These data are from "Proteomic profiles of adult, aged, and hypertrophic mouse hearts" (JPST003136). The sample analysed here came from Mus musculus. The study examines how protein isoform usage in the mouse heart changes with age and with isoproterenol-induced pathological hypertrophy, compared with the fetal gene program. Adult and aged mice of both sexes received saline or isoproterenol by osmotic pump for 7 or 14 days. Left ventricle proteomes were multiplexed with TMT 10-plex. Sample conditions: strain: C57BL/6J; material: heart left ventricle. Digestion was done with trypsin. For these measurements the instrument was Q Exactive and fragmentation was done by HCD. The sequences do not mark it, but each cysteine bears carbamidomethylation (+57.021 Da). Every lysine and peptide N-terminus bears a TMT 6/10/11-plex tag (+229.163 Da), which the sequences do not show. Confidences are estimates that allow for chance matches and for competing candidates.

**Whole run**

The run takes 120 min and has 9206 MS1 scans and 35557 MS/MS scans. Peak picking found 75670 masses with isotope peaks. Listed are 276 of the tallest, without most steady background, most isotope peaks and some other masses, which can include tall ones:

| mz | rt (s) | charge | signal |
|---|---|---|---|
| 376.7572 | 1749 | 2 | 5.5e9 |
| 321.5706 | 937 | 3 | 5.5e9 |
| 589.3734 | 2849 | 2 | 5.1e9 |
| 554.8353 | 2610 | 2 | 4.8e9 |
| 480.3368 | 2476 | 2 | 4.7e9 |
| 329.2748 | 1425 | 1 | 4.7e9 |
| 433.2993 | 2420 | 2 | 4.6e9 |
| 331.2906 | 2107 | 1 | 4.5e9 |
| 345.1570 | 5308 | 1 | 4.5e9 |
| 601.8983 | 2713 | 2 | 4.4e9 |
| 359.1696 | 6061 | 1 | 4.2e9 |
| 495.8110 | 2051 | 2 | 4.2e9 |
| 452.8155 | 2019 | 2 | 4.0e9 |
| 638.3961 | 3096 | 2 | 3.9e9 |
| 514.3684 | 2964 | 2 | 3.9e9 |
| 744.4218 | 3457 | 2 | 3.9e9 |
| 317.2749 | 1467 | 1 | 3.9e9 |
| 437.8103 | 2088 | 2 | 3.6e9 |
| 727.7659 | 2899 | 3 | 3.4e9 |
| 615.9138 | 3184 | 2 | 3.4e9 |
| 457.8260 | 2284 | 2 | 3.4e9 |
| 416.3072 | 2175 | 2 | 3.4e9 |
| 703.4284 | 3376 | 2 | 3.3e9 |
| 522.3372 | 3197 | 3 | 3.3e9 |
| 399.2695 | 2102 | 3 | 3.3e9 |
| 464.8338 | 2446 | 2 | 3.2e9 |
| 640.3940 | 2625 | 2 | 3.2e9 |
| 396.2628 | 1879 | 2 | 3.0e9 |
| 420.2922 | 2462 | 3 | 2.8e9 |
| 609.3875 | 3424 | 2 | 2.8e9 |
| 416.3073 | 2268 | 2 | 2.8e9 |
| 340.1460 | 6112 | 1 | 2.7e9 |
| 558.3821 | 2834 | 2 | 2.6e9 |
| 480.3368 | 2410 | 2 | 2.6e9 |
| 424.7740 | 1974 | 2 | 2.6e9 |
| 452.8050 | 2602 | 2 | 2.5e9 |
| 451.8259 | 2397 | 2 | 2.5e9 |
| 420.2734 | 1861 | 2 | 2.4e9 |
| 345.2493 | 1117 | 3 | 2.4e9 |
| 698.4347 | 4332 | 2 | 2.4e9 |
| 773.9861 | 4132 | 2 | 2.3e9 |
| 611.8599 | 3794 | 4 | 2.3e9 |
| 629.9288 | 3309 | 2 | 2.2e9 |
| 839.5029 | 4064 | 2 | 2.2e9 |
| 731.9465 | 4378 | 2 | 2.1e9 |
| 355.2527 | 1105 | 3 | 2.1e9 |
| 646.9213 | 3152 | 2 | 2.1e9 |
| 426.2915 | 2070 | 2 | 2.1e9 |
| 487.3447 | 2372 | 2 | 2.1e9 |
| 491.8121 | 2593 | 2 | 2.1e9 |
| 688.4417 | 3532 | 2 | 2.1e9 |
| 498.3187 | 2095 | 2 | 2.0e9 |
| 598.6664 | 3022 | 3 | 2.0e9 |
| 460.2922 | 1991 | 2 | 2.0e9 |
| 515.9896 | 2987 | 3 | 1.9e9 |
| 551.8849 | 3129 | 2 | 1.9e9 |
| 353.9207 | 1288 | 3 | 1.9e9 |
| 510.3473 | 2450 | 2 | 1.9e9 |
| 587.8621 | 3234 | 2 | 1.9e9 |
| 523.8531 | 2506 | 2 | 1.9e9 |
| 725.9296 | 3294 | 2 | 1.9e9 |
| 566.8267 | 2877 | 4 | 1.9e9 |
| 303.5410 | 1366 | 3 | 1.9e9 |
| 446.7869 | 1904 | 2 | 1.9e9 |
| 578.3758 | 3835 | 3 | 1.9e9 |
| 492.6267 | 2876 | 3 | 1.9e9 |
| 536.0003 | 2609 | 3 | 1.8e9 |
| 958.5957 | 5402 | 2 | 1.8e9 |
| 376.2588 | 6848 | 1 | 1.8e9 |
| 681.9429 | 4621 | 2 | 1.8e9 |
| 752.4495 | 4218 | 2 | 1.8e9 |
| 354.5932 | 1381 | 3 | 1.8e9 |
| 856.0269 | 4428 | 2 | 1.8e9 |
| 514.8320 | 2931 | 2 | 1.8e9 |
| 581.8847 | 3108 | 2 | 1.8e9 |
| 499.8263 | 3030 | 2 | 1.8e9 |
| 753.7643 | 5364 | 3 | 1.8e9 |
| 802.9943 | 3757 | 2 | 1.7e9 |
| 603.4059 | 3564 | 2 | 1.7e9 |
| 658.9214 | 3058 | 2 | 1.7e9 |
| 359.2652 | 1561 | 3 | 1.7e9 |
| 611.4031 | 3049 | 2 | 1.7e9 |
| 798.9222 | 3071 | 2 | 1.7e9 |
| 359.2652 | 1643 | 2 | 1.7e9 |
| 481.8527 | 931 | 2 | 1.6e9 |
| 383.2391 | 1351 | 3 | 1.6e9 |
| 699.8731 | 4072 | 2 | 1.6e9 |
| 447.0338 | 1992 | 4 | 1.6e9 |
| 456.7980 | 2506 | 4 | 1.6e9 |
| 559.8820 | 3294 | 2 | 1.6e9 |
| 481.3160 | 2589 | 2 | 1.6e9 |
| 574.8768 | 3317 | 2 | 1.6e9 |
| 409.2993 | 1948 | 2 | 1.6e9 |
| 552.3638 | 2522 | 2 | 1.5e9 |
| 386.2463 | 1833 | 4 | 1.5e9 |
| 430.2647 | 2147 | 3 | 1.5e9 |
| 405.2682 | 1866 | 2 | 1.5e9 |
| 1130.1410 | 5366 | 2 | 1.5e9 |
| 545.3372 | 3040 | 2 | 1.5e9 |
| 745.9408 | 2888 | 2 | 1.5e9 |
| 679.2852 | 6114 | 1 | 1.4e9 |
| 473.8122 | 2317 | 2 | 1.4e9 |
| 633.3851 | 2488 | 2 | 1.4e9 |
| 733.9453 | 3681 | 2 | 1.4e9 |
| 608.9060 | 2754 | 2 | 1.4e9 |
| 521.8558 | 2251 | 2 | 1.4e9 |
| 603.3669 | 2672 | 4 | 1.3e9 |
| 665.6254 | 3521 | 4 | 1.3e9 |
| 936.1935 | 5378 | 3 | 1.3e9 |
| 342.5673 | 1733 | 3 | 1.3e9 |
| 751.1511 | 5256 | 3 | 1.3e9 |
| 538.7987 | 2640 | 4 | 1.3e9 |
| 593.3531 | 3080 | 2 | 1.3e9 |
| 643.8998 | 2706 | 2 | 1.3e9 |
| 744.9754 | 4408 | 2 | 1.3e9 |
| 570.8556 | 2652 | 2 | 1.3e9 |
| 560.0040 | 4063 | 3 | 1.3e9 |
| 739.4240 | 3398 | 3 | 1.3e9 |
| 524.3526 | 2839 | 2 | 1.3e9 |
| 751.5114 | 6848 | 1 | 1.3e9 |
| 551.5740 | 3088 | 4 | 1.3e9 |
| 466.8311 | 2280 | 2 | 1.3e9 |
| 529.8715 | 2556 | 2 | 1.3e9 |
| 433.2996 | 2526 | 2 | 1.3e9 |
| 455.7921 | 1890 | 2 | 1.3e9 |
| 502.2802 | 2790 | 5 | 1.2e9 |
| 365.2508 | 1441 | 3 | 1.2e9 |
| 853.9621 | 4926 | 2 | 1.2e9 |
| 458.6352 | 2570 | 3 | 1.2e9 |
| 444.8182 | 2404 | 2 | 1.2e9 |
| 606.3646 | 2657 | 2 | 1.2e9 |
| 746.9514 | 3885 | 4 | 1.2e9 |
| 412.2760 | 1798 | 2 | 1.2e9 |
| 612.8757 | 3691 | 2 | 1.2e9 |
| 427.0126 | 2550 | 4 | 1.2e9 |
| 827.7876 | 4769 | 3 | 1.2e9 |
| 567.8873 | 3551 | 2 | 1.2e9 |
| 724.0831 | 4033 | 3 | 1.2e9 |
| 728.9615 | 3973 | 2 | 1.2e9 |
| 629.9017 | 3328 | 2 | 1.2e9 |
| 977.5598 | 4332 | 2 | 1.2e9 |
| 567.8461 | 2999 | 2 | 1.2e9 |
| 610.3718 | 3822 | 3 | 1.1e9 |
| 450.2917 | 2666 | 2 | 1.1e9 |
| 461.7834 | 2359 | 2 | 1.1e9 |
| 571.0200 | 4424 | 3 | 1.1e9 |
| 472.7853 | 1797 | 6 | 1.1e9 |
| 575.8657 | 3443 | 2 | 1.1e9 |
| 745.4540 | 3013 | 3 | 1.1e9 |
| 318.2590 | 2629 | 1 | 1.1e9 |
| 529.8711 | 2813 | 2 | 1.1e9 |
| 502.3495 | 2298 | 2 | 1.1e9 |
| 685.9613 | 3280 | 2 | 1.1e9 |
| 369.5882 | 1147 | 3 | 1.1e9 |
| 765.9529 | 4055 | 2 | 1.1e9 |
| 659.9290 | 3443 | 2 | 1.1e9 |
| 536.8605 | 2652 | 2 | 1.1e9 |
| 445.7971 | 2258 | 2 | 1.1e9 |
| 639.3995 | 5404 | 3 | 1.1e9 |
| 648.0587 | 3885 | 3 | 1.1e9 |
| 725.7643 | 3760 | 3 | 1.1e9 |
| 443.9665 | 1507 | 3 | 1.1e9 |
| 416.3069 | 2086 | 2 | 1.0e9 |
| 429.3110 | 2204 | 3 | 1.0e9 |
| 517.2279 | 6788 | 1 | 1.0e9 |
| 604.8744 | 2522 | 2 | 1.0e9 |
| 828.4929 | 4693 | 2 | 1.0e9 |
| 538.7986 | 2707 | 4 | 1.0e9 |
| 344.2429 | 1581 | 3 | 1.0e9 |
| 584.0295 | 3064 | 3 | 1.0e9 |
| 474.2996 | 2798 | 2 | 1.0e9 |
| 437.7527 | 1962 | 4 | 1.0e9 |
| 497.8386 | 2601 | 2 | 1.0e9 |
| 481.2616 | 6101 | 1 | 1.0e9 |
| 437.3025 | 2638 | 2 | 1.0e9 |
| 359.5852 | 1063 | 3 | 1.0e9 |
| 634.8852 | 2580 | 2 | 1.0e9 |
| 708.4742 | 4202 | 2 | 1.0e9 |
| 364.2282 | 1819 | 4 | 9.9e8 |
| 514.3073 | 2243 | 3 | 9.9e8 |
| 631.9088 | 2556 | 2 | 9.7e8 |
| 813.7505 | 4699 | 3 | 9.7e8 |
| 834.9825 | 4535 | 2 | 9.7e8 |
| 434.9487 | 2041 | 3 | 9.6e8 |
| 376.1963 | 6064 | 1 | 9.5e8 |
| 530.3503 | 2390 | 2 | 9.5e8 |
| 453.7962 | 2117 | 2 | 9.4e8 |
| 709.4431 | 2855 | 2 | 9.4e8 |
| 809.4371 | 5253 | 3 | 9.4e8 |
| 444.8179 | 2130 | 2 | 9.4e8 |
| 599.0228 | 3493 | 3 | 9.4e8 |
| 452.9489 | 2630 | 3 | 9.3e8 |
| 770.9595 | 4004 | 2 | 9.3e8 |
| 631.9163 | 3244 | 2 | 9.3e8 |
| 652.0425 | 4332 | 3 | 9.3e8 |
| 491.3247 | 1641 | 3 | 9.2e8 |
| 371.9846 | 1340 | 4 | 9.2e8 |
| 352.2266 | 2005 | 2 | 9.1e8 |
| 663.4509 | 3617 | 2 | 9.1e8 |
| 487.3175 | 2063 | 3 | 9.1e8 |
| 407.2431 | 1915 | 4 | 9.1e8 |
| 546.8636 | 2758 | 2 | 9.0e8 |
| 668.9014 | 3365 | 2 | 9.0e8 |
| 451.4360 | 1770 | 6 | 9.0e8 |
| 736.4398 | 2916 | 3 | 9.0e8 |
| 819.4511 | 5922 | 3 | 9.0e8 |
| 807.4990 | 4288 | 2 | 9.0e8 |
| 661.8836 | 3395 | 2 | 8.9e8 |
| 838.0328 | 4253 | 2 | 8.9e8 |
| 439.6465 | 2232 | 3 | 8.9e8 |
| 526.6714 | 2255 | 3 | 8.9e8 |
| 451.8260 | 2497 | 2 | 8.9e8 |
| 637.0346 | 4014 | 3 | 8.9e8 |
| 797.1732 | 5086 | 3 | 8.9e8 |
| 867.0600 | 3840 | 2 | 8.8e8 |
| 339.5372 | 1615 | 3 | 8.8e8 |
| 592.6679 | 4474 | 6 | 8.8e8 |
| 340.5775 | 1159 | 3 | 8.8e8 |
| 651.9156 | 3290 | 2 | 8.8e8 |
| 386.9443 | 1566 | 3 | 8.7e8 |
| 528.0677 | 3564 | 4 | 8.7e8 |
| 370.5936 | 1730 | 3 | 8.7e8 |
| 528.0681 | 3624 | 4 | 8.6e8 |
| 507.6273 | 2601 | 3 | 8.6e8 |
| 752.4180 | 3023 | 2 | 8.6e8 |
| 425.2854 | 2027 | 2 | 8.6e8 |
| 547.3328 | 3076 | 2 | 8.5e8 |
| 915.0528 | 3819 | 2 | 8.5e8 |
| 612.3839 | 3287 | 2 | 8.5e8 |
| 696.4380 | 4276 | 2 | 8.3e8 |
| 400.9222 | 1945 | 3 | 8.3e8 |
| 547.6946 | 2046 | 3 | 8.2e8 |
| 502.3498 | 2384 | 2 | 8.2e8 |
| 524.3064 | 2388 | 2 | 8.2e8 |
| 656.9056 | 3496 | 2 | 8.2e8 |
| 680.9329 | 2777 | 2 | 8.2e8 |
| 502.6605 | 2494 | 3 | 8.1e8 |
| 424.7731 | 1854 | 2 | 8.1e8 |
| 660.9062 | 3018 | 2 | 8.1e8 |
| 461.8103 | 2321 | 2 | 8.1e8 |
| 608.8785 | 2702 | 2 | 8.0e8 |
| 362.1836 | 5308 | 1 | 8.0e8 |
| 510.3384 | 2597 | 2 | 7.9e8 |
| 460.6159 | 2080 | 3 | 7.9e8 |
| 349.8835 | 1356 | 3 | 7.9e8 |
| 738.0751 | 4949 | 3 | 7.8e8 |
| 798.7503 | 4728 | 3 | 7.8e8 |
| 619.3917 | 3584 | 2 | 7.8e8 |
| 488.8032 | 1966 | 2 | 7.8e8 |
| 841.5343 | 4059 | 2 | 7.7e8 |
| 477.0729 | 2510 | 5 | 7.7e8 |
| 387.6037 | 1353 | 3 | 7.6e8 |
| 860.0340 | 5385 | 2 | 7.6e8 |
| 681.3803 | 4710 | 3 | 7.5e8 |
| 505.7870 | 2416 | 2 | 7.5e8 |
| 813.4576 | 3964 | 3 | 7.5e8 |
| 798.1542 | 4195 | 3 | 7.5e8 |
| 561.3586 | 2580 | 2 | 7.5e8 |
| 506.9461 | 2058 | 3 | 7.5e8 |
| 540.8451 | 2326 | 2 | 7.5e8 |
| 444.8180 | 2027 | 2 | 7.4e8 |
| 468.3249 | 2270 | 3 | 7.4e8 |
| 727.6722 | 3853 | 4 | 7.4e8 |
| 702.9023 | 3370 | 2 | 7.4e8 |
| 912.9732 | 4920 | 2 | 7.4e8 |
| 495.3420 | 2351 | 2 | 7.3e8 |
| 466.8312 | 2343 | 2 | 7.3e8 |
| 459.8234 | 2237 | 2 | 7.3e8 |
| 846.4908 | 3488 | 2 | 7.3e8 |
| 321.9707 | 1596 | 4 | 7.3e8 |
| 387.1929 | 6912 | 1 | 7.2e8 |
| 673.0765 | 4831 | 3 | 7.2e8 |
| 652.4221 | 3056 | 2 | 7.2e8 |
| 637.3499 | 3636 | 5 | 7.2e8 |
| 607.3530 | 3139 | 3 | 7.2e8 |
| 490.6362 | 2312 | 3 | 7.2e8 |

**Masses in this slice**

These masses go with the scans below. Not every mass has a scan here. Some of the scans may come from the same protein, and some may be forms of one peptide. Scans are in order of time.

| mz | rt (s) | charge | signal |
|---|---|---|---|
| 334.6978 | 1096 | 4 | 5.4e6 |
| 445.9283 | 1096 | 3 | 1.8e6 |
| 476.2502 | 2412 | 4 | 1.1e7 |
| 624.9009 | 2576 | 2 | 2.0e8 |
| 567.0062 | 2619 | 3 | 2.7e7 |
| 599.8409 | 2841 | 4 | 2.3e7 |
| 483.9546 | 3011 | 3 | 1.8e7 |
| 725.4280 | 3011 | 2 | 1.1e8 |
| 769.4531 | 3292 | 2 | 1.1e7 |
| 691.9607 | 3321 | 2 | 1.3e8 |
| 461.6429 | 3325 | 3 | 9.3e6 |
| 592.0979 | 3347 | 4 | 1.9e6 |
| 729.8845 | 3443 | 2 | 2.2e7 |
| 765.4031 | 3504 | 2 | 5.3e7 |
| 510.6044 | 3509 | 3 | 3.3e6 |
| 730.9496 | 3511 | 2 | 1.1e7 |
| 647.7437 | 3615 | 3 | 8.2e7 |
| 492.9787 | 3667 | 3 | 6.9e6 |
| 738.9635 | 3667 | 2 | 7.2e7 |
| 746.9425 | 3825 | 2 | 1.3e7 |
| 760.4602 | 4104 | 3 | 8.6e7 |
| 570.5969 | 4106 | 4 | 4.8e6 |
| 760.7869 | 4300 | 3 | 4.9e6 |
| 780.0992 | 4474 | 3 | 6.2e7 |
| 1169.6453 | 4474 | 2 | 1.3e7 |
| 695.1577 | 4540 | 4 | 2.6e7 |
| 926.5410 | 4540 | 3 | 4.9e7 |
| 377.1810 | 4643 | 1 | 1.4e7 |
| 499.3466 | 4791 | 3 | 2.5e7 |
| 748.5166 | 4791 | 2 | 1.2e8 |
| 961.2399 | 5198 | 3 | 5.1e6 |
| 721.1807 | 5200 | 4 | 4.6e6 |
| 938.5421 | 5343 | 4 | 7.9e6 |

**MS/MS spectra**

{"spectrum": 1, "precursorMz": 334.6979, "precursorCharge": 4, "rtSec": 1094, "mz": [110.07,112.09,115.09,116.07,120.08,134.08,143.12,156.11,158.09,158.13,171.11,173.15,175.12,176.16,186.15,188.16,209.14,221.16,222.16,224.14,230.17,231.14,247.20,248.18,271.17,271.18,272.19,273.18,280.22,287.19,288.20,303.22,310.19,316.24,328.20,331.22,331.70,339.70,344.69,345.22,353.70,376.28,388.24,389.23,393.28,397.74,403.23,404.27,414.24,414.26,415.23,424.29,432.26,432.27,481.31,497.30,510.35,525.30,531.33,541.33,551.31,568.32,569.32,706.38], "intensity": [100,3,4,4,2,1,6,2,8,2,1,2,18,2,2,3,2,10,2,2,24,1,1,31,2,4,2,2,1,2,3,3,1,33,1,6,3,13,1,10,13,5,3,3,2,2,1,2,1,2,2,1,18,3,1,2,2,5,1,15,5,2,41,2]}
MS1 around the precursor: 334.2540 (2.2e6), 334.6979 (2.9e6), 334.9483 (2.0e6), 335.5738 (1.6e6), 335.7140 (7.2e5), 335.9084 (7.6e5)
Top candidate: TTHHVVSGLR (very high)
Protein: Titin (Ttn, A2ASS6)
Assigned peaks:
y1: 175.12
y2: 288.20
y3: 345.22
y4: 432.26
y5: 531.33
b1: 331.22
b2: 432.27
b3: 569.32
b4: 706.38
b4²⁺: 353.70
b5²⁺: 403.23
y1-NH3: 158.09
y2-NH3: 271.18
y3-NH3: 328.20
y4-H2O: 414.24
y4-NH3: 415.23
b2-H2O: 414.26
b3-H2O: 551.31
b4-H2O²⁺: 344.69
a1: 303.22
a2: 404.27
a3: 541.33
internal GL-CO: 143.12
internal GL: 171.11
imm H: 110.07
imm R-NH3: 112.09
tag ion: 230.17

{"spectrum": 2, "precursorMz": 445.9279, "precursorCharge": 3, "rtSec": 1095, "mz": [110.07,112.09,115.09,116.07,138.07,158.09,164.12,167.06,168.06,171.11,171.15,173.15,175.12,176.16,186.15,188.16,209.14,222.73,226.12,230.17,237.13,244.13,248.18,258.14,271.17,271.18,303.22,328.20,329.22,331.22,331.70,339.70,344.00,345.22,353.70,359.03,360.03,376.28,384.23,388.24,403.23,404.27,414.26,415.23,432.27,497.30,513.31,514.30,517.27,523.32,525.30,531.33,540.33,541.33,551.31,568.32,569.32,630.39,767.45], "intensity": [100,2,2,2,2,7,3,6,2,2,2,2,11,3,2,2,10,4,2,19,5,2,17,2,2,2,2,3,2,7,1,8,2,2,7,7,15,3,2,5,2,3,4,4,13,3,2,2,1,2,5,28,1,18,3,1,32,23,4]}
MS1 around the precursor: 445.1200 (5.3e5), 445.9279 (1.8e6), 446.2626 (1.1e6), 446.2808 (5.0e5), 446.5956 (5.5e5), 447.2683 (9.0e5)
The same neutral mass as scan 1, in a different charge state and at about the same time. The peaks in common include scan 1's b1, b2, b3, b4²⁺, b5²⁺, y1, y3 and y5.
Top candidate: TTHHVVSGLR (very high)
Protein: Titin (Ttn, A2ASS6)
Assigned peaks:
y1: 175.12
y3: 345.22
y5: 531.33
y6: 630.39
y7: 767.45
y7²⁺: 384.23
b1: 331.22
b2: 432.27
b3: 569.32
b4²⁺: 353.70
b5²⁺: 403.23
y1-NH3: 158.09
y2-NH3: 271.18
y3-NH3: 328.20
y4-NH3: 415.23
y5-H2O: 513.31
y5-NH3: 514.30
b2-H2O: 414.26
b3-H2O: 551.31
a1: 303.22
a2: 404.27
a3: 541.33
internal GL: 171.11
internal HV-CO: 209.14
internal VSG-H2O: 226.12
internal HV: 237.13
internal VSG: 244.13
internal SGL: 258.14
imm H: 110.07
imm R-NH3: 112.09
tag ion: 230.17

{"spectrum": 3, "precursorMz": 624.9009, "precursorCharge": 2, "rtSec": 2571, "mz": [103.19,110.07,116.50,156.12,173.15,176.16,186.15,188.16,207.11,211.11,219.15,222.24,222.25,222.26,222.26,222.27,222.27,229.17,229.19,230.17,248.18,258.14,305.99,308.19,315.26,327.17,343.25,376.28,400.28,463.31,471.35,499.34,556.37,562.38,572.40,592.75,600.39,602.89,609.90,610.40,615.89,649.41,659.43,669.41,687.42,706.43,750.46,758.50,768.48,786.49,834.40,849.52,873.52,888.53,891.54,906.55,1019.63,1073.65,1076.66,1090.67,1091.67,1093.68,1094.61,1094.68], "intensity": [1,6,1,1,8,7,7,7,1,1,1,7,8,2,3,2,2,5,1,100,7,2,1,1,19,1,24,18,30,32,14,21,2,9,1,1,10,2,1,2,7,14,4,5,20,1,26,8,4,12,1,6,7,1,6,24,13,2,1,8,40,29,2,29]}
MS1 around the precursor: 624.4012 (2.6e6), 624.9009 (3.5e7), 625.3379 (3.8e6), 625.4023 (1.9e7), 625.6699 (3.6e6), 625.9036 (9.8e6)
Top candidate: LGVTSVSK (very high)
Protein: Titin (Ttn, A2ASS6)
Assigned peaks:
y1: 376.28
y2: 463.31
y3: 562.38
y4: 649.41
y5: 750.46
y6: 849.52
y7: 906.55
b1: 343.25
b2: 400.28
b3: 499.34
b4: 600.39
b5: 687.42
b6: 786.49
b7: 873.52
y7-H2O: 888.53
b5-H2O: 669.41
b6-H2O: 768.48
a1: 315.26
a3: 471.35
a4: 572.40
a5: 659.43
a6: 758.50
p-H2O²⁺: 615.89
internal GVT: 258.14
tag ion: 230.17

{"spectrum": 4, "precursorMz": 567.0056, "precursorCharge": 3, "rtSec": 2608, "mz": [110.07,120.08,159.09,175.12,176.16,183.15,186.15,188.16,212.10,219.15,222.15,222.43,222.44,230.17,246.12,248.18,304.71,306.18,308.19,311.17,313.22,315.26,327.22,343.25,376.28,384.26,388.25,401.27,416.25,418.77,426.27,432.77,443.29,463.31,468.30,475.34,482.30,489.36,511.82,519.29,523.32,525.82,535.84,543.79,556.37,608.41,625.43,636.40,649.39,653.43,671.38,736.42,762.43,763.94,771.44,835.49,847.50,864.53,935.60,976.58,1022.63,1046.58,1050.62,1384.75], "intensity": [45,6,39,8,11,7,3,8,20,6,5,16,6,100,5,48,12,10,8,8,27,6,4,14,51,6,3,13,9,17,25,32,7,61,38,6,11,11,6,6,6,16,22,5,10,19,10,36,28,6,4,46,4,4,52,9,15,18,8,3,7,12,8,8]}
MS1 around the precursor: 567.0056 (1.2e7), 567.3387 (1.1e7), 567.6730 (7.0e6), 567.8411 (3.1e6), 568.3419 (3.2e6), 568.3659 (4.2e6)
Top candidate: GRPIPNVSWSK (very high)
Protein: Titin (Ttn, A2ASS6)
Assigned peaks:
y1: 376.28
y2: 463.31
y3: 649.39
y4: 736.42
y5: 835.49
y7: 1046.58
b2: 443.29
b2²⁺: 222.15
b4: 653.43
b4²⁺: 327.22
b6: 864.53
b6²⁺: 432.77
b7²⁺: 482.30
b8: 1050.62
b8²⁺: 525.82
b2-NH3: 426.27
b3-NH3: 523.32
b4-NH3: 636.40
b6-NH3: 847.50
a4: 625.43
a8: 1022.63
internal PN: 212.10
internal PNV: 311.17
imm W: 159.09
tag ion: 230.17

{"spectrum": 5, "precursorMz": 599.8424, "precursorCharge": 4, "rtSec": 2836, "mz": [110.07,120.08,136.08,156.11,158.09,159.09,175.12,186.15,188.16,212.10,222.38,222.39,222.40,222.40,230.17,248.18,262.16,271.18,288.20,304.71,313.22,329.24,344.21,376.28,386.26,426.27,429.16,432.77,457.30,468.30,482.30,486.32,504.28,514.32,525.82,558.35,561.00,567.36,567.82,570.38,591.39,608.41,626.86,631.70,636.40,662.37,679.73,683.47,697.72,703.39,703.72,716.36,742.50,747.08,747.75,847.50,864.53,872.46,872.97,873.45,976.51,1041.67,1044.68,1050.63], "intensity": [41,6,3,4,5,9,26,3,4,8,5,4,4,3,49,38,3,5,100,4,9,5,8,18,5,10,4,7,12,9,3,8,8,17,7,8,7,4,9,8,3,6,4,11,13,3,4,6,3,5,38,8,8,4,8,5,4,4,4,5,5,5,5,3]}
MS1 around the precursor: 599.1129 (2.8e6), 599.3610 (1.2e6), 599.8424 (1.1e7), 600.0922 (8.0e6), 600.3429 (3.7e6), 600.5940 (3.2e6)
Relative to scan 4, the neutral mass is about 697.35 Da heavier. Shared peaks include that scan's b6, b6²⁺, b7²⁺, b8 and b8²⁺.
Top candidate: GRPIPNVSWSKPDTDLR (very high)
Protein: Titin (Ttn, A2ASS6)
Assigned peaks:
y1: 175.12
y2: 288.20
y4: 504.28
y6: 716.36
y13²⁺: 872.46
b6: 864.53
b6²⁺: 432.77
b7²⁺: 482.30
b8: 1050.63
b8²⁺: 525.82
b10²⁺: 662.37
b11³⁺: 561.00
b13³⁺: 631.70
b15³⁺: 703.72
y1-NH3: 158.09
y2-NH3: 271.18
b2-NH3: 426.27
b3-NH3²⁺: 262.16
b4-NH3: 636.40
b6-NH3: 847.50
internal PN: 212.10
internal PDTD: 429.16
imm W: 159.09
tag ion: 230.17
y13²⁺ 13C: 872.97

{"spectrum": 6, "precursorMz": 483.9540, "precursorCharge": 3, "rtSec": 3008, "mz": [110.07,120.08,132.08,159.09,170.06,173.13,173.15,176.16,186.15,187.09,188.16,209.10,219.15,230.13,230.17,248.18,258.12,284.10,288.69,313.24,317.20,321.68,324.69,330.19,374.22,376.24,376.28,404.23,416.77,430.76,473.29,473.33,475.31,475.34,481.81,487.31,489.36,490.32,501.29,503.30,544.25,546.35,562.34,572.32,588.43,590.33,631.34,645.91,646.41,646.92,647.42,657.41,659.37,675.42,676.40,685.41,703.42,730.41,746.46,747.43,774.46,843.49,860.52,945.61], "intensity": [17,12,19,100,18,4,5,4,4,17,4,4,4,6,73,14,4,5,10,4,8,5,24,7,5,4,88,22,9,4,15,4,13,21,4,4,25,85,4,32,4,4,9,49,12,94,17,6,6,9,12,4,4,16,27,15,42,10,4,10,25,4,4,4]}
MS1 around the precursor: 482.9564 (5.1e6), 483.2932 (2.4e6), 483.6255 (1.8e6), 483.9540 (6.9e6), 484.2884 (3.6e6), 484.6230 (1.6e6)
Top candidate: SSVSLAWNK (very high)
Protein: Titin (Ttn, A2ASS6)
Assigned peaks:
y1: 376.28
y2: 490.32
y3: 676.40
y4: 747.43
y4²⁺: 374.22
y5: 860.52
y5²⁺: 430.76
b1: 317.20
b2: 404.23
b3: 503.30
b4: 590.33
b5: 703.42
b6: 774.46
y2-NH3: 473.29
y3-NH3: 659.37
y3-NH3²⁺: 330.19
y4-NH3: 730.41
y5-NH3: 843.49
b4-H2O: 572.32
b5-H2O: 685.41
a2: 376.24
a3: 475.31
a4: 562.34
a5: 675.42
a6: 746.46
internal AW-CO: 230.13
internal AW: 258.12
imm W: 159.09
tag ion: 230.17

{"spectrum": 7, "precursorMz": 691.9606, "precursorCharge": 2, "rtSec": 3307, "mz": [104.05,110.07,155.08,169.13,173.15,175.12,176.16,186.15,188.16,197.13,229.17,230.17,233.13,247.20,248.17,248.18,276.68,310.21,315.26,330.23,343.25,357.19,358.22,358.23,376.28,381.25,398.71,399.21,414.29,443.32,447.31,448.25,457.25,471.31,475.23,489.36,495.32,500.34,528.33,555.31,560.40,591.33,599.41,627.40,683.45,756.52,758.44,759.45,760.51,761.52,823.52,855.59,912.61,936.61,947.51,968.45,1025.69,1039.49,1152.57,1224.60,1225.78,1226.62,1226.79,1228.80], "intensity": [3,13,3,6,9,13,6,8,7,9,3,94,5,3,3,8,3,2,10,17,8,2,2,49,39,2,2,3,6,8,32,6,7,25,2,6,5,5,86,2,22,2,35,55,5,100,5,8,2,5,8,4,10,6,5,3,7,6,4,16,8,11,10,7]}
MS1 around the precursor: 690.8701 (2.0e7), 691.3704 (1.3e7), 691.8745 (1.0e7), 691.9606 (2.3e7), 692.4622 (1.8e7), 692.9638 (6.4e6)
Top candidate: QLGVPVIAK (very high)
Protein: Titin (Ttn, A2ASS6)
Assigned peaks:
y1: 376.28
y2: 447.31
y3: 560.40
y4²⁺: 330.23
y5: 756.52
y6: 855.59
y7: 912.61
y8: 1025.69
b1: 358.23
b2: 471.31
b3: 528.33
b4: 627.40
b6: 823.52
b7: 936.61
a2: 443.32
a3: 500.34
a4: 599.41
p-NH3²⁺: 683.45
internal VP-CO: 169.13
internal VP: 197.13
internal PVI: 310.21
internal PVIA: 381.25
tag ion: 230.17

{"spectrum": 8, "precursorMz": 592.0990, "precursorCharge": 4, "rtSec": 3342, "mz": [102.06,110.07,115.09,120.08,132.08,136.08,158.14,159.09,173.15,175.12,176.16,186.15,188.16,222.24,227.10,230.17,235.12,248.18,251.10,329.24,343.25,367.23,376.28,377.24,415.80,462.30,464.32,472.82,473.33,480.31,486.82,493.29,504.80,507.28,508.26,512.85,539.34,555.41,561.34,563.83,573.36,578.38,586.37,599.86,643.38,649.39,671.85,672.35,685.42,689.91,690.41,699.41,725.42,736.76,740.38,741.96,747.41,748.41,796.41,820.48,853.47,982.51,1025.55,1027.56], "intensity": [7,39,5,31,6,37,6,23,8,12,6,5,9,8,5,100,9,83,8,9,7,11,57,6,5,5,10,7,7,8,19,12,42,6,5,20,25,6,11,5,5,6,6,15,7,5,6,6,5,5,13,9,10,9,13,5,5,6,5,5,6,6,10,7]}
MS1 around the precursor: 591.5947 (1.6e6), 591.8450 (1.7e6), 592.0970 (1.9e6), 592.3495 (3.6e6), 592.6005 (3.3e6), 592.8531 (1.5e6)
Top candidate: AGISGKPEPTIEWYK picked at isotope +2 (moderate)
Protein: Titin (Ttn, A2ASS6), if the peptide is right
Assigned peaks:
y1: 376.28
y2: 539.34
y3: 725.42
b6²⁺: 486.82
b8²⁺: 599.86
b10-H2O²⁺: 689.91
imm E: 102.06
imm Y: 136.08
imm W: 159.09
tag ion: 230.17
b10-H2O²⁺ 13C: 690.41

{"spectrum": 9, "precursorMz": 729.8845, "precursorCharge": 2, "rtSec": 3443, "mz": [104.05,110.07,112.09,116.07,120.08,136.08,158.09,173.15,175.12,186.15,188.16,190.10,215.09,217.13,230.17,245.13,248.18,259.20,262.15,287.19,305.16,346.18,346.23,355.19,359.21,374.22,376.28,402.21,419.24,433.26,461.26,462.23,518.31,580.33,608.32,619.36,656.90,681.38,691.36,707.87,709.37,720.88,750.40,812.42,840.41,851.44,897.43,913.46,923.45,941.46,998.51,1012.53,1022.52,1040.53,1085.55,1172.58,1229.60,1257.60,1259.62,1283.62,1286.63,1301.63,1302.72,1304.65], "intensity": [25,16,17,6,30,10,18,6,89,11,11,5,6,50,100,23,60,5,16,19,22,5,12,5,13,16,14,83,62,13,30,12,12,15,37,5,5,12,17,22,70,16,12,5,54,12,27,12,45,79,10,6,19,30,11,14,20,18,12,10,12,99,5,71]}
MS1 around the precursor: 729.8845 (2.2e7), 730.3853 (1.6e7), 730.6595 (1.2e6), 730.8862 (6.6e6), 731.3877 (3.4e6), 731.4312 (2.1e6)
Top candidate: GSSFTMTVPFR (very high)
Protein: Titin (Ttn, A2ASS6)
Assigned peaks:
y1: 175.12
y3: 419.24
y4: 518.31
y5: 619.36
y6: 750.40
y7: 851.44
y8: 998.51
y9: 1085.55
y10: 1172.58
b1: 287.19
b2: 374.22
b3: 461.26
b4: 608.32
b5: 709.37
b6: 840.41
b7: 941.46
b8: 1040.53
y1-NH3: 158.09
y2-NH3: 305.16
y3-NH3: 402.21
b5-H2O: 691.36
b7-H2O: 923.45
b8-H2O: 1022.52
a1: 259.20
a2: 346.23
a3: 433.26
a4: 580.33
a5: 681.38
a6: 812.42
a7: 913.46
a8: 1012.53
p-H2O²⁺: 720.88
internal PF-CO: 217.13
internal PF: 245.13
imm M: 104.05
imm R-NH3: 112.09
imm F: 120.08
tag ion: 230.17

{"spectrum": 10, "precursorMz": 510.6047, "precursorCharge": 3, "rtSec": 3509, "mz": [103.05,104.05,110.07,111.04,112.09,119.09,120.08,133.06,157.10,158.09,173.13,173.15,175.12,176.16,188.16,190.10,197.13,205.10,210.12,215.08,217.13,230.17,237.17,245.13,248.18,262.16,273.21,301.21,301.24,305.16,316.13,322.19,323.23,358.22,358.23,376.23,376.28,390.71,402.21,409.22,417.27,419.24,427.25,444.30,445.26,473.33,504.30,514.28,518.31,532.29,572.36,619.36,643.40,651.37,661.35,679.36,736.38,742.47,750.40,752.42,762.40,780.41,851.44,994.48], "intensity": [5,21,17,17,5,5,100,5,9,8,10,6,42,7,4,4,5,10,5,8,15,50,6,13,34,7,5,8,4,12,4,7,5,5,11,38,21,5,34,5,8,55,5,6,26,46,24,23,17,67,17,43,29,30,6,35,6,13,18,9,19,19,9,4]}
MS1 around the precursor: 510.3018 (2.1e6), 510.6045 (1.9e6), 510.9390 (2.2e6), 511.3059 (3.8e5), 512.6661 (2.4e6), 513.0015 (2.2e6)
Compared with scan 9, this peptide measures about 71.04 Da heavier. Shared peaks include that scan's y1, y3, y4, y5, y6 and y7. Shifted by that mass: scan 9's b1 to 358.23 (b2 here), b2 to 445.26 (b3 here), b3 to 532.29 (b4 here), b4 to 679.36 (b5 here), b5 to 780.41 (b6 here).
Top candidate: AGSSFTMTVPFR (very high)
Protein: Titin (Ttn, A2ASS6)
Assigned peaks:
y1: 175.12
y2: 322.19
y3: 419.24
y3²⁺: 210.12
y4: 518.31
y5: 619.36
y6: 750.40
y7: 851.44
b1: 301.21
b2: 358.23
b3: 445.26
b4: 532.29
b5: 679.36
b6: 780.41
y1-NH3: 158.09
y2-NH3: 305.16
y3-NH3: 402.21
b3-H2O: 427.25
b4-H2O: 514.28
b5-H2O: 661.35
b6-H2O: 762.40
b8-H2O: 994.48
a1: 273.21
a3: 417.27
a4: 504.30
a5: 651.37
a6: 752.42
internal VP: 197.13
internal PF-CO: 217.13
internal PF: 245.13
imm M: 104.05
imm R-NH3: 112.09
imm F: 120.08
tag ion: 230.17

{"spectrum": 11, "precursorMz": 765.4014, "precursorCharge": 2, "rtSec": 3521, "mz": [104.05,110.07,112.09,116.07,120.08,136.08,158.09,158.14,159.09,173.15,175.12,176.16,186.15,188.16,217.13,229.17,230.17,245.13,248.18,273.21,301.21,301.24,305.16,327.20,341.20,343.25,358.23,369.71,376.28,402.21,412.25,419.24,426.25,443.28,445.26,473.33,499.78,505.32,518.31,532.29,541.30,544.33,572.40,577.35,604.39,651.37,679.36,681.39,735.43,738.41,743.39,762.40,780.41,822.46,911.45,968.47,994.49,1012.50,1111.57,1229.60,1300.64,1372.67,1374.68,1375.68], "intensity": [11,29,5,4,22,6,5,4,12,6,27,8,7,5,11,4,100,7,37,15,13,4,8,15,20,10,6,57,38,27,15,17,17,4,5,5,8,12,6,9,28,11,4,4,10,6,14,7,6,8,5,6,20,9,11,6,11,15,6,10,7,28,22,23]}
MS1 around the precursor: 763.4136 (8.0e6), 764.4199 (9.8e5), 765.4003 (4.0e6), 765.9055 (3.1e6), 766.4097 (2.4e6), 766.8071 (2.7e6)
Same neutral mass as scan 10, at another charge and at about the same time. The peaks in common include that scan's b2, b3, b4, b5, b6, y1, y3 and y4.
Top candidate: AGSSFTMTVPFR (very high)
Protein: Titin (Ttn, A2ASS6)
Assigned peaks:
y1: 175.12
y3: 419.24
y4: 518.31
y11: 1229.60
b1: 301.21
b2: 358.23
b3: 445.26
b4: 532.29
b5: 679.36
b6: 780.41
b7: 911.45
b8: 1012.50
b9: 1111.57
y1-NH3: 158.09
y2-NH3: 305.16
y3-NH3: 402.21
b6-H2O: 762.40
b8-H2O: 994.49
a1: 273.21
a5: 651.37
imm M: 104.05
imm R-NH3: 112.09
imm F: 120.08
tag ion: 230.17

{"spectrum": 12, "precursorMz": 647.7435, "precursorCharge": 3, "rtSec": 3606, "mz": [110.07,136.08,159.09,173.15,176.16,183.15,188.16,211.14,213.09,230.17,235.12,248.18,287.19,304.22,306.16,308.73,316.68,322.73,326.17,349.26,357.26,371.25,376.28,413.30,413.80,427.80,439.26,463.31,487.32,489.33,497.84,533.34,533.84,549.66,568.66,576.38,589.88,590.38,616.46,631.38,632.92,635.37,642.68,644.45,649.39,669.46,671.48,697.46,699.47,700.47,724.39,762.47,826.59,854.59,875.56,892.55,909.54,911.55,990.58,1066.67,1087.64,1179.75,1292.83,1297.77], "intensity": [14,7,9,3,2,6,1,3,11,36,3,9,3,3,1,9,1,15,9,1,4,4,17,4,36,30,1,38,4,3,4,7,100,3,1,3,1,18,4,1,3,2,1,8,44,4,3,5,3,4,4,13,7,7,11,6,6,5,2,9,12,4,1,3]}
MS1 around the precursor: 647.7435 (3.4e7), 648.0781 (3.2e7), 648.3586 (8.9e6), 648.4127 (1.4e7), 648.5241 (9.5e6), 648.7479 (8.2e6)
Top candidate: GKPIPDIIWSK (very high)
Protein: Titin (Ttn, A2ASS6)
Assigned peaks:
y1: 376.28
y2: 463.31
y3: 649.39
y4: 762.47
y5: 875.56
y6: 990.58
y7: 1087.64
y9: 1297.77
b1: 287.19
b2: 644.45
b2²⁺: 322.73
b3²⁺: 371.25
b4: 854.59
b4²⁺: 427.80
b6: 1066.67
b6²⁺: 533.84
b7: 1179.75
b7²⁺: 590.38
b8: 1292.83
y3-H2O: 631.38
y3-NH3²⁺: 316.68
a2: 616.46
a4: 826.59
internal PI-CO: 183.15
internal PI: 211.14
internal PD: 213.09
internal IPD: 326.17
internal IPDI: 439.26
imm W: 159.09
tag ion: 230.17

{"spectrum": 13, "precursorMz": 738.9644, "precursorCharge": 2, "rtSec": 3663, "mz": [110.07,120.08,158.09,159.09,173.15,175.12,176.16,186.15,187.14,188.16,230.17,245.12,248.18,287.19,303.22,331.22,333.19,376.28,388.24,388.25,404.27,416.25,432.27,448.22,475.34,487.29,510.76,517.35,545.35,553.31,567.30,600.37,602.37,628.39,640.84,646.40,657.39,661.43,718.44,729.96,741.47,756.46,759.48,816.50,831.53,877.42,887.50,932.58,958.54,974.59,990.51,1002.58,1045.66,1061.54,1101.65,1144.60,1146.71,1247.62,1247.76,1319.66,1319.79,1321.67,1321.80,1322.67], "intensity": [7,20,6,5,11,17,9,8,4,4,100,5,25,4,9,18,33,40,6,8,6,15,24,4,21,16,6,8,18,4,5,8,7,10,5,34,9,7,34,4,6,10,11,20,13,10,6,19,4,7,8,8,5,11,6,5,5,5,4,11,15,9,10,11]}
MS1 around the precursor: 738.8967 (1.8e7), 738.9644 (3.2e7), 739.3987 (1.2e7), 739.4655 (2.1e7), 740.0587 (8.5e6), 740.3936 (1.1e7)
Top candidate: TTITIGWVK (very high)
Protein: Titin (Ttn, A2ASS6)
Assigned peaks:
y1: 376.28
y2: 475.34
y3: 661.43
y4: 718.44
y5: 831.53
y6: 932.58
y7: 1045.66
y8: 1146.71
b1: 331.22
b2: 432.27
b3: 545.35
b4: 646.40
b5: 759.48
b6: 816.50
b7: 1002.58
b8: 1101.65
b4-H2O: 628.39
b5-H2O: 741.47
a1: 303.22
a2: 404.27
a3: 517.35
a7: 974.59
p-H2O²⁺: 729.96
imm W: 159.09
tag ion: 230.17

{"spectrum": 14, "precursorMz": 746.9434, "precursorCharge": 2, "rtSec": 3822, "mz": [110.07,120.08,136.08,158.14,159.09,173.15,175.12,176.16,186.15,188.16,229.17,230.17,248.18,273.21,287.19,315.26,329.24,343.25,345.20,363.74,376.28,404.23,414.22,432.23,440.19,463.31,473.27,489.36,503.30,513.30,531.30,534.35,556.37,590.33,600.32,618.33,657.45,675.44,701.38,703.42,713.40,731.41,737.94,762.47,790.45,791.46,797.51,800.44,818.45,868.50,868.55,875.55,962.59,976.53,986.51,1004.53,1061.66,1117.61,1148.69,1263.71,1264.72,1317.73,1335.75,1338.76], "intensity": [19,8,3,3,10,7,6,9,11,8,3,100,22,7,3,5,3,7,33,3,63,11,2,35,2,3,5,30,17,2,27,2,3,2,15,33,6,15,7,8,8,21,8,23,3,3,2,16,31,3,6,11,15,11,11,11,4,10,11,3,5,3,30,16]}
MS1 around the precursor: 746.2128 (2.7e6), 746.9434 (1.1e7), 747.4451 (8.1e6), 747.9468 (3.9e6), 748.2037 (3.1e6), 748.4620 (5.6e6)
Top candidate: DSVSLSWLK (very high)
Protein: Titin (Ttn, A2ASS6)
Assigned peaks:
y1: 376.28
y2: 489.36
y3: 675.44
y4: 762.47
y5: 875.55
y6: 962.59
y7: 1061.66
y8: 1148.69
b1: 345.20
b2: 432.23
b3: 531.30
b4: 618.33
b5: 731.41
b6: 818.45
b7: 1004.53
b8: 1117.61
b2-H2O: 414.22
b4-H2O: 600.32
b5-H2O: 713.40
b6-H2O: 800.44
b7-H2O: 986.51
a2: 404.23
a3: 503.30
a4: 590.33
a5: 703.42
a6: 790.45
a7: 976.53
p-H2O²⁺: 737.94
imm W: 159.09
tag ion: 230.17
a6 13C: 791.46

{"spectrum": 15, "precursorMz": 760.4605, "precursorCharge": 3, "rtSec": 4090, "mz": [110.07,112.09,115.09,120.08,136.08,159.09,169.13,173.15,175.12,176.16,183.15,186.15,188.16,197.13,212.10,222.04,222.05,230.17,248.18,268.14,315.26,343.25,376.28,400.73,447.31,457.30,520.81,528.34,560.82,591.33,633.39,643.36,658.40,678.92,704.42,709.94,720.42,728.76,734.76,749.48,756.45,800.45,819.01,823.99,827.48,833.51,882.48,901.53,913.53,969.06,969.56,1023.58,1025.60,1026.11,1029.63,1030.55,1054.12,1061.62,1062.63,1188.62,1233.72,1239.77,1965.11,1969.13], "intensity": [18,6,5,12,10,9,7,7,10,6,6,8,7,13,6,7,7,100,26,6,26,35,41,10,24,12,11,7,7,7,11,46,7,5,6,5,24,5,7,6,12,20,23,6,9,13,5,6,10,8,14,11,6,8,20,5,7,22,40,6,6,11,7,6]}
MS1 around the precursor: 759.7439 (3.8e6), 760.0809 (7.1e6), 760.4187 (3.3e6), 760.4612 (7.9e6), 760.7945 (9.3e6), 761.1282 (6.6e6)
Top candidate: INADIAGRPLPVISWAK (very high)
Protein: Titin (Ttn, A2ASS6)
Assigned peaks:
y1: 376.28
y2: 447.31
y3: 633.39
y4: 720.42
y5: 833.51
y7: 1029.63
y9: 1239.77
y13²⁺: 819.01
y16²⁺: 969.06
b1: 343.25
b2: 457.30
b3: 528.34
b4: 643.36
b5: 756.45
b6: 827.48
b8²⁺: 520.81
b14²⁺: 823.99
b8-NH3: 1023.58
b9-NH3²⁺: 560.82
b10-NH3: 1233.72
a1: 315.26
internal PV-CO: 169.13
internal PV: 197.13
imm R-NH3: 112.09
imm W: 159.09
tag ion: 230.17
y16²⁺ 13C: 969.56

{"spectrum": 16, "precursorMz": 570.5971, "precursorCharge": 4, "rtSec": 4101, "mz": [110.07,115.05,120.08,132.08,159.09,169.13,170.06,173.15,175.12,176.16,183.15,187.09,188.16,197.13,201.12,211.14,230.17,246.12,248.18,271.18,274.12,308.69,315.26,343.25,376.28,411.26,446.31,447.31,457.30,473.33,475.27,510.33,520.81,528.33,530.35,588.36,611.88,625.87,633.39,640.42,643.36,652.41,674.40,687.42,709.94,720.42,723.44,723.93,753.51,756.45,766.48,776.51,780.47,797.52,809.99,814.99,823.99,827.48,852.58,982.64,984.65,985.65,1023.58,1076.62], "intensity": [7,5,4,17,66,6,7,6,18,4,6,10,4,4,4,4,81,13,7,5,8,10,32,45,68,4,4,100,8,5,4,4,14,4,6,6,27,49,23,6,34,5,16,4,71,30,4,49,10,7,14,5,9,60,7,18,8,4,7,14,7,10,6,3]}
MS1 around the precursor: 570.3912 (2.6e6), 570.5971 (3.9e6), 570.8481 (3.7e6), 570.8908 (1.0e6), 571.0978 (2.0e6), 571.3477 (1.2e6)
Same neutral mass as scan 15, in a different charge state and at about the same time. The peaks in common include that scan's b5, b6, b8²⁺, b14²⁺, y1, y2, y3 and y4.
Top candidate: INADIAGRPLPVISWAK (very high)
Protein: Titin (Ttn, A2ASS6)
Assigned peaks:
y1: 376.28
y2: 447.31
y3: 633.39
y4: 720.42
b1: 343.25
b2: 457.30
b3: 528.33
b4: 643.36
b5: 756.45
b6: 827.48
b8²⁺: 520.81
b10²⁺: 625.87
b11²⁺: 674.40
b12²⁺: 723.93
b13²⁺: 780.47
b14²⁺: 823.99
y3-NH3²⁺: 308.69
y9-NH3²⁺: 611.88
b3-H2O: 510.33
b8-NH3: 1023.58
b14-H2O²⁺: 814.99
a1: 315.26
internal PV-CO: 169.13
internal PL-CO: 183.15
internal PV: 197.13
internal IS: 201.12
internal PL: 211.14
internal SW-CO: 246.12
internal SW: 274.12
imm W: 159.09
tag ion: 230.17

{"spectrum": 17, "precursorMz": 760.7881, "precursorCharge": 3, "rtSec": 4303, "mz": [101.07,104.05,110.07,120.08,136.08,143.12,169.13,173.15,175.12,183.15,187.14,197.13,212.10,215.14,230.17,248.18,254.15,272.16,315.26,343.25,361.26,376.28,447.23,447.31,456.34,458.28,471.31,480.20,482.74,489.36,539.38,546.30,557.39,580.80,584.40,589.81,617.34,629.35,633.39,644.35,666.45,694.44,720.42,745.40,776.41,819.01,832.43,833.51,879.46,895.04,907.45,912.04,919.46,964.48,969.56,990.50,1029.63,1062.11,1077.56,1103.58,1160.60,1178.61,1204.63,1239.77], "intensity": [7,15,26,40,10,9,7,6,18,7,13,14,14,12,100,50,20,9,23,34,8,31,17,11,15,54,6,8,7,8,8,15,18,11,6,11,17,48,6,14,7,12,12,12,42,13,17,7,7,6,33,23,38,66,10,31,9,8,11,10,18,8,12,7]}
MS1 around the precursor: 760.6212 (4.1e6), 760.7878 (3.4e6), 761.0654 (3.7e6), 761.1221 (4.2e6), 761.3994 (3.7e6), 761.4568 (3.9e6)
Relative to scan 15, the neutral mass is about 0.98 Da heavier. The peaks in common include scan 15's y1, y2, y3, y4, y5, y7, y9 and y13²⁺. Shifted by that mass, divided by the ion's charge: that scan's b2 to 458.28, b4 to 644.35, y16²⁺ to 969.56.
Top candidate: IN[Deamidated]ADIAGRPLPVISWAK (very high)
Protein: Titin (Ttn, A2ASS6)
Assigned peaks:
y1: 376.28
y2: 447.31
y3: 633.39
y4: 720.42
y5: 833.51
y7: 1029.63
y9: 1239.77
y13²⁺: 819.01
y15²⁺: 912.04
y16²⁺: 969.56
b1: 343.25
b2: 458.28
b4: 644.35
a1: 315.26
tag ion: 230.17

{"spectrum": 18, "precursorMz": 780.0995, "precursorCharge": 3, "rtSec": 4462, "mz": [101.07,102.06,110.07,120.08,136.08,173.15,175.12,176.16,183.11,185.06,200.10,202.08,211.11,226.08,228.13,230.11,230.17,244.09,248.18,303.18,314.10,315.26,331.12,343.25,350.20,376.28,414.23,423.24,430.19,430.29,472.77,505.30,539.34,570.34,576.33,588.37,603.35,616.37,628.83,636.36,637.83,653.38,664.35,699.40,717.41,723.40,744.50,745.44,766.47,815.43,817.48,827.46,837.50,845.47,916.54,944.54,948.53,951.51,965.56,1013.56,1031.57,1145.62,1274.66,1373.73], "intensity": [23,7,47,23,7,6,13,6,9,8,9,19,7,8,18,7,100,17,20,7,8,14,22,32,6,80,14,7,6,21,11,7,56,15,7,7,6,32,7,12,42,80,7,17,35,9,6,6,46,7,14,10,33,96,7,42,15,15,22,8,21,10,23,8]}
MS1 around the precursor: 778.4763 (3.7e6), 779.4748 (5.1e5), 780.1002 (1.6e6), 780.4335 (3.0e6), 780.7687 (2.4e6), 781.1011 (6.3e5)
Top candidate: LSWTQVSNEVQALNYK (very high)
Protein: Titin (Ttn, A2ASS6)
Assigned peaks:
y1: 376.28
y2: 539.34
y3: 653.38
y4: 766.47
y5: 837.50
y6: 965.56
b1: 343.25
b2: 430.29
b3: 616.37
b4: 717.41
b5: 845.47
b6: 944.54
b7: 1031.57
b8: 1145.62
b9: 1274.66
b10: 1373.73
y3-NH3: 636.36
y6-NH3: 948.53
b4-H2O: 699.40
b5-H2O: 827.46
b7-H2O: 1013.56
a1: 315.26
a3: 588.37
a5: 817.48
a6: 916.54
internal QA: 200.10
internal SN: 202.08
internal NE-H2O: 226.08
internal QV: 228.13
internal TQ: 230.11
internal NE: 244.09
internal SNE: 331.12
internal VSNE: 430.19
imm Q: 101.07
imm E: 102.06
imm Y: 136.08
tag ion: 230.17

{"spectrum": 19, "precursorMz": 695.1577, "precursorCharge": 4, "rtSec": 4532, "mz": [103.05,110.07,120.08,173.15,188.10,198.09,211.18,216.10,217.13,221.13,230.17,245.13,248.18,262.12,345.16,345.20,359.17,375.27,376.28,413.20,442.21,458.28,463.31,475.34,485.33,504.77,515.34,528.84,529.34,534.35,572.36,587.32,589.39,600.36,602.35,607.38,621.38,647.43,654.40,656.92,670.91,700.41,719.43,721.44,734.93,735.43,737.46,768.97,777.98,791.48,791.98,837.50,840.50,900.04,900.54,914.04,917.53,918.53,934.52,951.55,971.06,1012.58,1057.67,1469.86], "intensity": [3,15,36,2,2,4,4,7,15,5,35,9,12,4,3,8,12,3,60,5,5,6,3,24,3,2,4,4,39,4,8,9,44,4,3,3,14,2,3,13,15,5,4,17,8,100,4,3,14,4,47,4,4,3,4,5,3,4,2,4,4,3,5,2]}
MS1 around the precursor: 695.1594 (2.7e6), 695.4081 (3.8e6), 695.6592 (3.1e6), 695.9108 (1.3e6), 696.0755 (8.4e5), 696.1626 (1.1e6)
Top candidate: DIEIKPSVELPFNTFNVK (very high)
Protein: Titin (Ttn, A2ASS6)
Assigned peaks:
y1: 376.28
y2: 475.34
y3: 589.39
y5: 837.50
y6: 951.55
b1: 345.20
b2: 458.28
b3: 587.32
b4: 700.41
b5: 1057.67
b5²⁺: 529.34
b7²⁺: 621.38
b8²⁺: 670.91
b9: 1469.86
b9²⁺: 735.43
b10²⁺: 791.98
b11²⁺: 840.50
b12²⁺: 914.04
b13²⁺: 971.06
y3-NH3: 572.36
y4-NH3: 719.43
y6-NH3: 934.52
b14-H2O²⁺: 1012.58
internal NT-CO: 188.10
internal NT-H2O: 198.09
internal NT: 216.10
internal PF-CO: 217.13
internal PF: 245.13
internal FN: 262.12
internal PFN: 359.17
internal PSVE: 413.20
imm F: 120.08
tag ion: 230.17

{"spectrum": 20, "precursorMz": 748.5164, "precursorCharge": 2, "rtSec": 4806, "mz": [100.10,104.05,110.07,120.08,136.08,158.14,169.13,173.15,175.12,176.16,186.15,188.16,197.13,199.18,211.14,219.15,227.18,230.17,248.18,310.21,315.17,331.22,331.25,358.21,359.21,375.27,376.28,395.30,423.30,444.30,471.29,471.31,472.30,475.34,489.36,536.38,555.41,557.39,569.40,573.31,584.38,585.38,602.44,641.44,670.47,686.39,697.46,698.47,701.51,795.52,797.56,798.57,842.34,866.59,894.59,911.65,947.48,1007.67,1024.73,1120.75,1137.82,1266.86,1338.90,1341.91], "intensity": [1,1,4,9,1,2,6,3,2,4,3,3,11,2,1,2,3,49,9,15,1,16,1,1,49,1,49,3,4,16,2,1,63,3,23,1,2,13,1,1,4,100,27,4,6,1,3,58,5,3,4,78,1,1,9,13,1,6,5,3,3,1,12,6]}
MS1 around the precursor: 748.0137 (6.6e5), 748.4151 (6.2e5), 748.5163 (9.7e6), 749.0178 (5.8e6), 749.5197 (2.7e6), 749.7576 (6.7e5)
Top candidate: ELLLPVLIK (very high)
Protein: Titin (Ttn, A2ASS6)
Assigned peaks:
y1: 376.28
y2: 489.36
y3: 602.44
y4: 701.51
y5: 798.57
y6: 911.65
y7: 1024.73
y8: 1137.82
b1: 359.21
b2: 472.30
b3: 585.38
b4: 698.47
b5: 795.52
b6: 894.59
b7: 1007.67
b8: 1120.75
a1: 331.22
a2: 444.30
a3: 557.39
a4: 670.47
a6: 866.59
internal PV-CO: 169.13
internal PV: 197.13
internal LL-CO: 199.18
internal LP: 211.14
internal LL: 227.18
internal LPV: 310.21
internal LLPV: 423.30
tag ion: 230.17

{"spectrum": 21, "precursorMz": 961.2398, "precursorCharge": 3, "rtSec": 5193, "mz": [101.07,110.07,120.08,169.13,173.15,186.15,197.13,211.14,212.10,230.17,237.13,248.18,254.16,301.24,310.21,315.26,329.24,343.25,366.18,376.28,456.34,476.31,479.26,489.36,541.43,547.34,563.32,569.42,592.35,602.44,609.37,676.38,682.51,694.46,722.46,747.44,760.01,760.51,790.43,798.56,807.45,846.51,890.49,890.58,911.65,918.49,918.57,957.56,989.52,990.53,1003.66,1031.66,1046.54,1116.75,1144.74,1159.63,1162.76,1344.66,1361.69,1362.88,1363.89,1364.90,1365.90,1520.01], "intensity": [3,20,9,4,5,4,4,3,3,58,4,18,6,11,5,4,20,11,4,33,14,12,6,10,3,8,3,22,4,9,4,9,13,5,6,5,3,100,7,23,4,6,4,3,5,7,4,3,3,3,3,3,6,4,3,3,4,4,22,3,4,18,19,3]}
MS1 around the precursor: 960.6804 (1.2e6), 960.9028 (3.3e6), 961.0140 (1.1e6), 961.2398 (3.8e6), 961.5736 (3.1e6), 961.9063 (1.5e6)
Top candidate: VFAENQAGLSDPRELLLPVLIK picked at isotope +1 (very high)
Protein: Titin (Ttn, A2ASS6)
Assigned peaks:
y1: 376.28
y2: 489.36
y3: 602.44
y5: 798.56
y6: 911.65
y11: 1520.01
y11²⁺: 760.51
b1: 329.24
b2: 476.31
b3: 547.34
b4: 676.38
b5: 790.43
b6: 918.49
b7: 989.52
b8: 1046.54
b9: 1159.63
b11: 1361.69
b11-NH3: 1344.66
a1: 301.24
a6: 890.49
internal PV-CO: 169.13
internal PV: 197.13
internal LP: 211.14
internal PR: 254.16
internal LPV: 310.21
internal PRELL: 609.37
internal PRELLL: 722.46
imm Q: 101.07
imm F: 120.08
tag ion: 230.17
b7 13C: 990.53

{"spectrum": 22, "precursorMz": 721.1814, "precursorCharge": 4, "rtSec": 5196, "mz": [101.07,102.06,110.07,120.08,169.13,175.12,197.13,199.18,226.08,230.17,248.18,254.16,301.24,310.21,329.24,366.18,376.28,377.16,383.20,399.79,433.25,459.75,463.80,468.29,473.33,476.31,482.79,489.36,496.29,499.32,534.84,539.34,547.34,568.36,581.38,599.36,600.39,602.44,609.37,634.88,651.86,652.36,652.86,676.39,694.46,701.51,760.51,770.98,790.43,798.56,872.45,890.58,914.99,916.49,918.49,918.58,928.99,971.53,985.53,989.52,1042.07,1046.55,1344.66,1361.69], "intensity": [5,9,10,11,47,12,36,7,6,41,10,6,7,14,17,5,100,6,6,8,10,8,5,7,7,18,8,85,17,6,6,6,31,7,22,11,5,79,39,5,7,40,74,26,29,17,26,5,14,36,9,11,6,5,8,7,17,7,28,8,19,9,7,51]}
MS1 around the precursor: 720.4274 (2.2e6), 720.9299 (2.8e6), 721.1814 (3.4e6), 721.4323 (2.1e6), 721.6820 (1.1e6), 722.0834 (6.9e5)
Top candidate: VFAENQAGLSDPRELLLPVLIK picked at isotope +1 (very high)
Protein: Titin (Ttn, A2ASS6)
Assigned peaks:
y1: 376.28
y2: 489.36
y3: 602.44
y4: 701.51
y5: 798.56
y5²⁺: 399.79
y11²⁺: 760.51
b1: 329.24
b2: 476.31
b3: 547.34
b4: 676.39
b5: 790.43
b6: 918.49
b7: 989.52
b8: 1046.55
b11: 1361.69
b14²⁺: 872.45
b15²⁺: 928.99
b16²⁺: 985.53
b17²⁺: 1042.07
b11-NH3: 1344.66
a1: 301.24
internal PV-CO: 169.13
internal PV: 197.13
internal PR: 254.16
internal LPV: 310.21
internal PRE: 383.20
internal PREL: 496.29
internal PRELL: 609.37
imm Q: 101.07
imm E: 102.06
imm F: 120.08
tag ion: 230.17

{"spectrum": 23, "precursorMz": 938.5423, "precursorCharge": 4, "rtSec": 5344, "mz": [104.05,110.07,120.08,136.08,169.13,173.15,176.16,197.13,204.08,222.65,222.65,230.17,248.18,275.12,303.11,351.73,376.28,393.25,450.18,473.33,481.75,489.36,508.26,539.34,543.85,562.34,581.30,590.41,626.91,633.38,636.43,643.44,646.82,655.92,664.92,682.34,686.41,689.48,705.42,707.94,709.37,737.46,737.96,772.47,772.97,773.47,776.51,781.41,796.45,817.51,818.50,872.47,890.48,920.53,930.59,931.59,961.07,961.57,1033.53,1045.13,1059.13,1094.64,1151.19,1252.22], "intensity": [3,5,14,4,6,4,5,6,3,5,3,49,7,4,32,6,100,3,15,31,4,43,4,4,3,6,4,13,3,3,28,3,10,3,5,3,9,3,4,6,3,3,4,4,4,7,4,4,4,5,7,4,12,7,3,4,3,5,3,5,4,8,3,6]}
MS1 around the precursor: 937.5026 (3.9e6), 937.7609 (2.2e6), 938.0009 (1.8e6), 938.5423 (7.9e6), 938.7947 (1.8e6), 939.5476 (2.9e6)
Top candidate: TFINIIVLDRPGPPTGPVAISDITEESVTLK (high)
Protein: Titin (Ttn, A2ASS6)
Assigned peaks:
y1: 376.28
y2: 489.36
y3: 590.41
y4: 689.48
y5: 776.51
b4: 705.42
b5: 818.50
b6: 931.59
b10²⁺: 707.94
b16²⁺: 961.07
b18²⁺: 1059.13
b19²⁺: 1094.64
b20²⁺: 1151.19
b22²⁺: 1252.22
imm F: 120.08
tag ion: 230.17
b16²⁺ 13C: 961.57
Apparently also in the isolation window: VAM[Oxidation]QDATAQMAMLQFISSGLPK (3+), giving y2 473.33, y4 643.44, y6 817.51, y7 930.59, b8 1033.53

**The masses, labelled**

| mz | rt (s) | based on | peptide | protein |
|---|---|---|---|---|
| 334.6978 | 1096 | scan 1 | TTHHVVSGLR | Ttn |
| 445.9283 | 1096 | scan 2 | TTHHVVSGLR | Ttn |
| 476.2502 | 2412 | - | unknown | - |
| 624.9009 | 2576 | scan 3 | LGVTSVSK | Ttn |
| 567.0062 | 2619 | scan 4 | GRPIPNVSWSK | Ttn |
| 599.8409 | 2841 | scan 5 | GRPIPNVSWSKPDTDLR | Ttn |
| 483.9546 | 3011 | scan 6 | SSVSLAWNK | Ttn |
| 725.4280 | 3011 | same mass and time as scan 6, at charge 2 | SSVSLAWNK | Ttn |
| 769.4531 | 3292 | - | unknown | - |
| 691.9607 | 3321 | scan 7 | QLGVPVIAK | Ttn |
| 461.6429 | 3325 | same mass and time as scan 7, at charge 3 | QLGVPVIAK | Ttn |
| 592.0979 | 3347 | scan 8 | AGISGKPEPTIEWYK picked at isotope +2 (uncertain) | Ttn, if the peptide is right |
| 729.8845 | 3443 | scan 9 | GSSFTMTVPFR | Ttn |
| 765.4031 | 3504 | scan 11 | AGSSFTMTVPFR | Ttn |
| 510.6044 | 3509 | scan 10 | AGSSFTMTVPFR | Ttn |
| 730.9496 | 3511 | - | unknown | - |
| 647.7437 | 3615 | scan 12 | GKPIPDIIWSK | Ttn |
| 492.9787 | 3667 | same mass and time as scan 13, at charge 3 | TTITIGWVK | Ttn |
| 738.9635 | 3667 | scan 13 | TTITIGWVK | Ttn |
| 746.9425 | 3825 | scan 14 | DSVSLSWLK | Ttn |
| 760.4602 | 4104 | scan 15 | INADIAGRPLPVISWAK | Ttn |
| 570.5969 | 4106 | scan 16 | INADIAGRPLPVISWAK | Ttn |
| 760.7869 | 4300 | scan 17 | IN[Deamidated]ADIAGRPLPVISWAK | Ttn |
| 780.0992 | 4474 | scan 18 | LSWTQVSNEVQALNYK | Ttn |
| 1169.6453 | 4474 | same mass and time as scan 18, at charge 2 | LSWTQVSNEVQALNYK | Ttn |
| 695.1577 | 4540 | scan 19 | DIEIKPSVELPFNTFNVK | Ttn |
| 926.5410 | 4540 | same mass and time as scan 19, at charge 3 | DIEIKPSVELPFNTFNVK | Ttn |
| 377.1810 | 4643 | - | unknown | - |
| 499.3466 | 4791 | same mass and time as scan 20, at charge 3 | ELLLPVLIK | Ttn |
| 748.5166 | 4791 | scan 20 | ELLLPVLIK | Ttn |
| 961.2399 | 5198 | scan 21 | VFAENQAGLSDPRELLLPVLIK picked at isotope +1 | Ttn |
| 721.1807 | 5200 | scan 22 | VFAENQAGLSDPRELLLPVLIK picked at isotope +1 | Ttn |
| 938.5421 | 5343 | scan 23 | TFINIIVLDRPGPPTGPVAISDITEESVTLK | Ttn |

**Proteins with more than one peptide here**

- Scans 1, 2, 3, 4, 5, 6, 7, 9, 10, 11, 12, 13, 14, 15, 16, 17, 18, 19, 20, 21, 22 and 23: 17 peptides of Titin (Ttn, A2ASS6). These scans cover residues 26522-26532, 26636-26651, 26806-26814, 27170-27196, 27598-27614, 27887-27895, 27989-28017, 28170-28186, 28218-28227, 28236-28257 and 28349-28379 of its 35213 residues. Scan 8 may belong here too.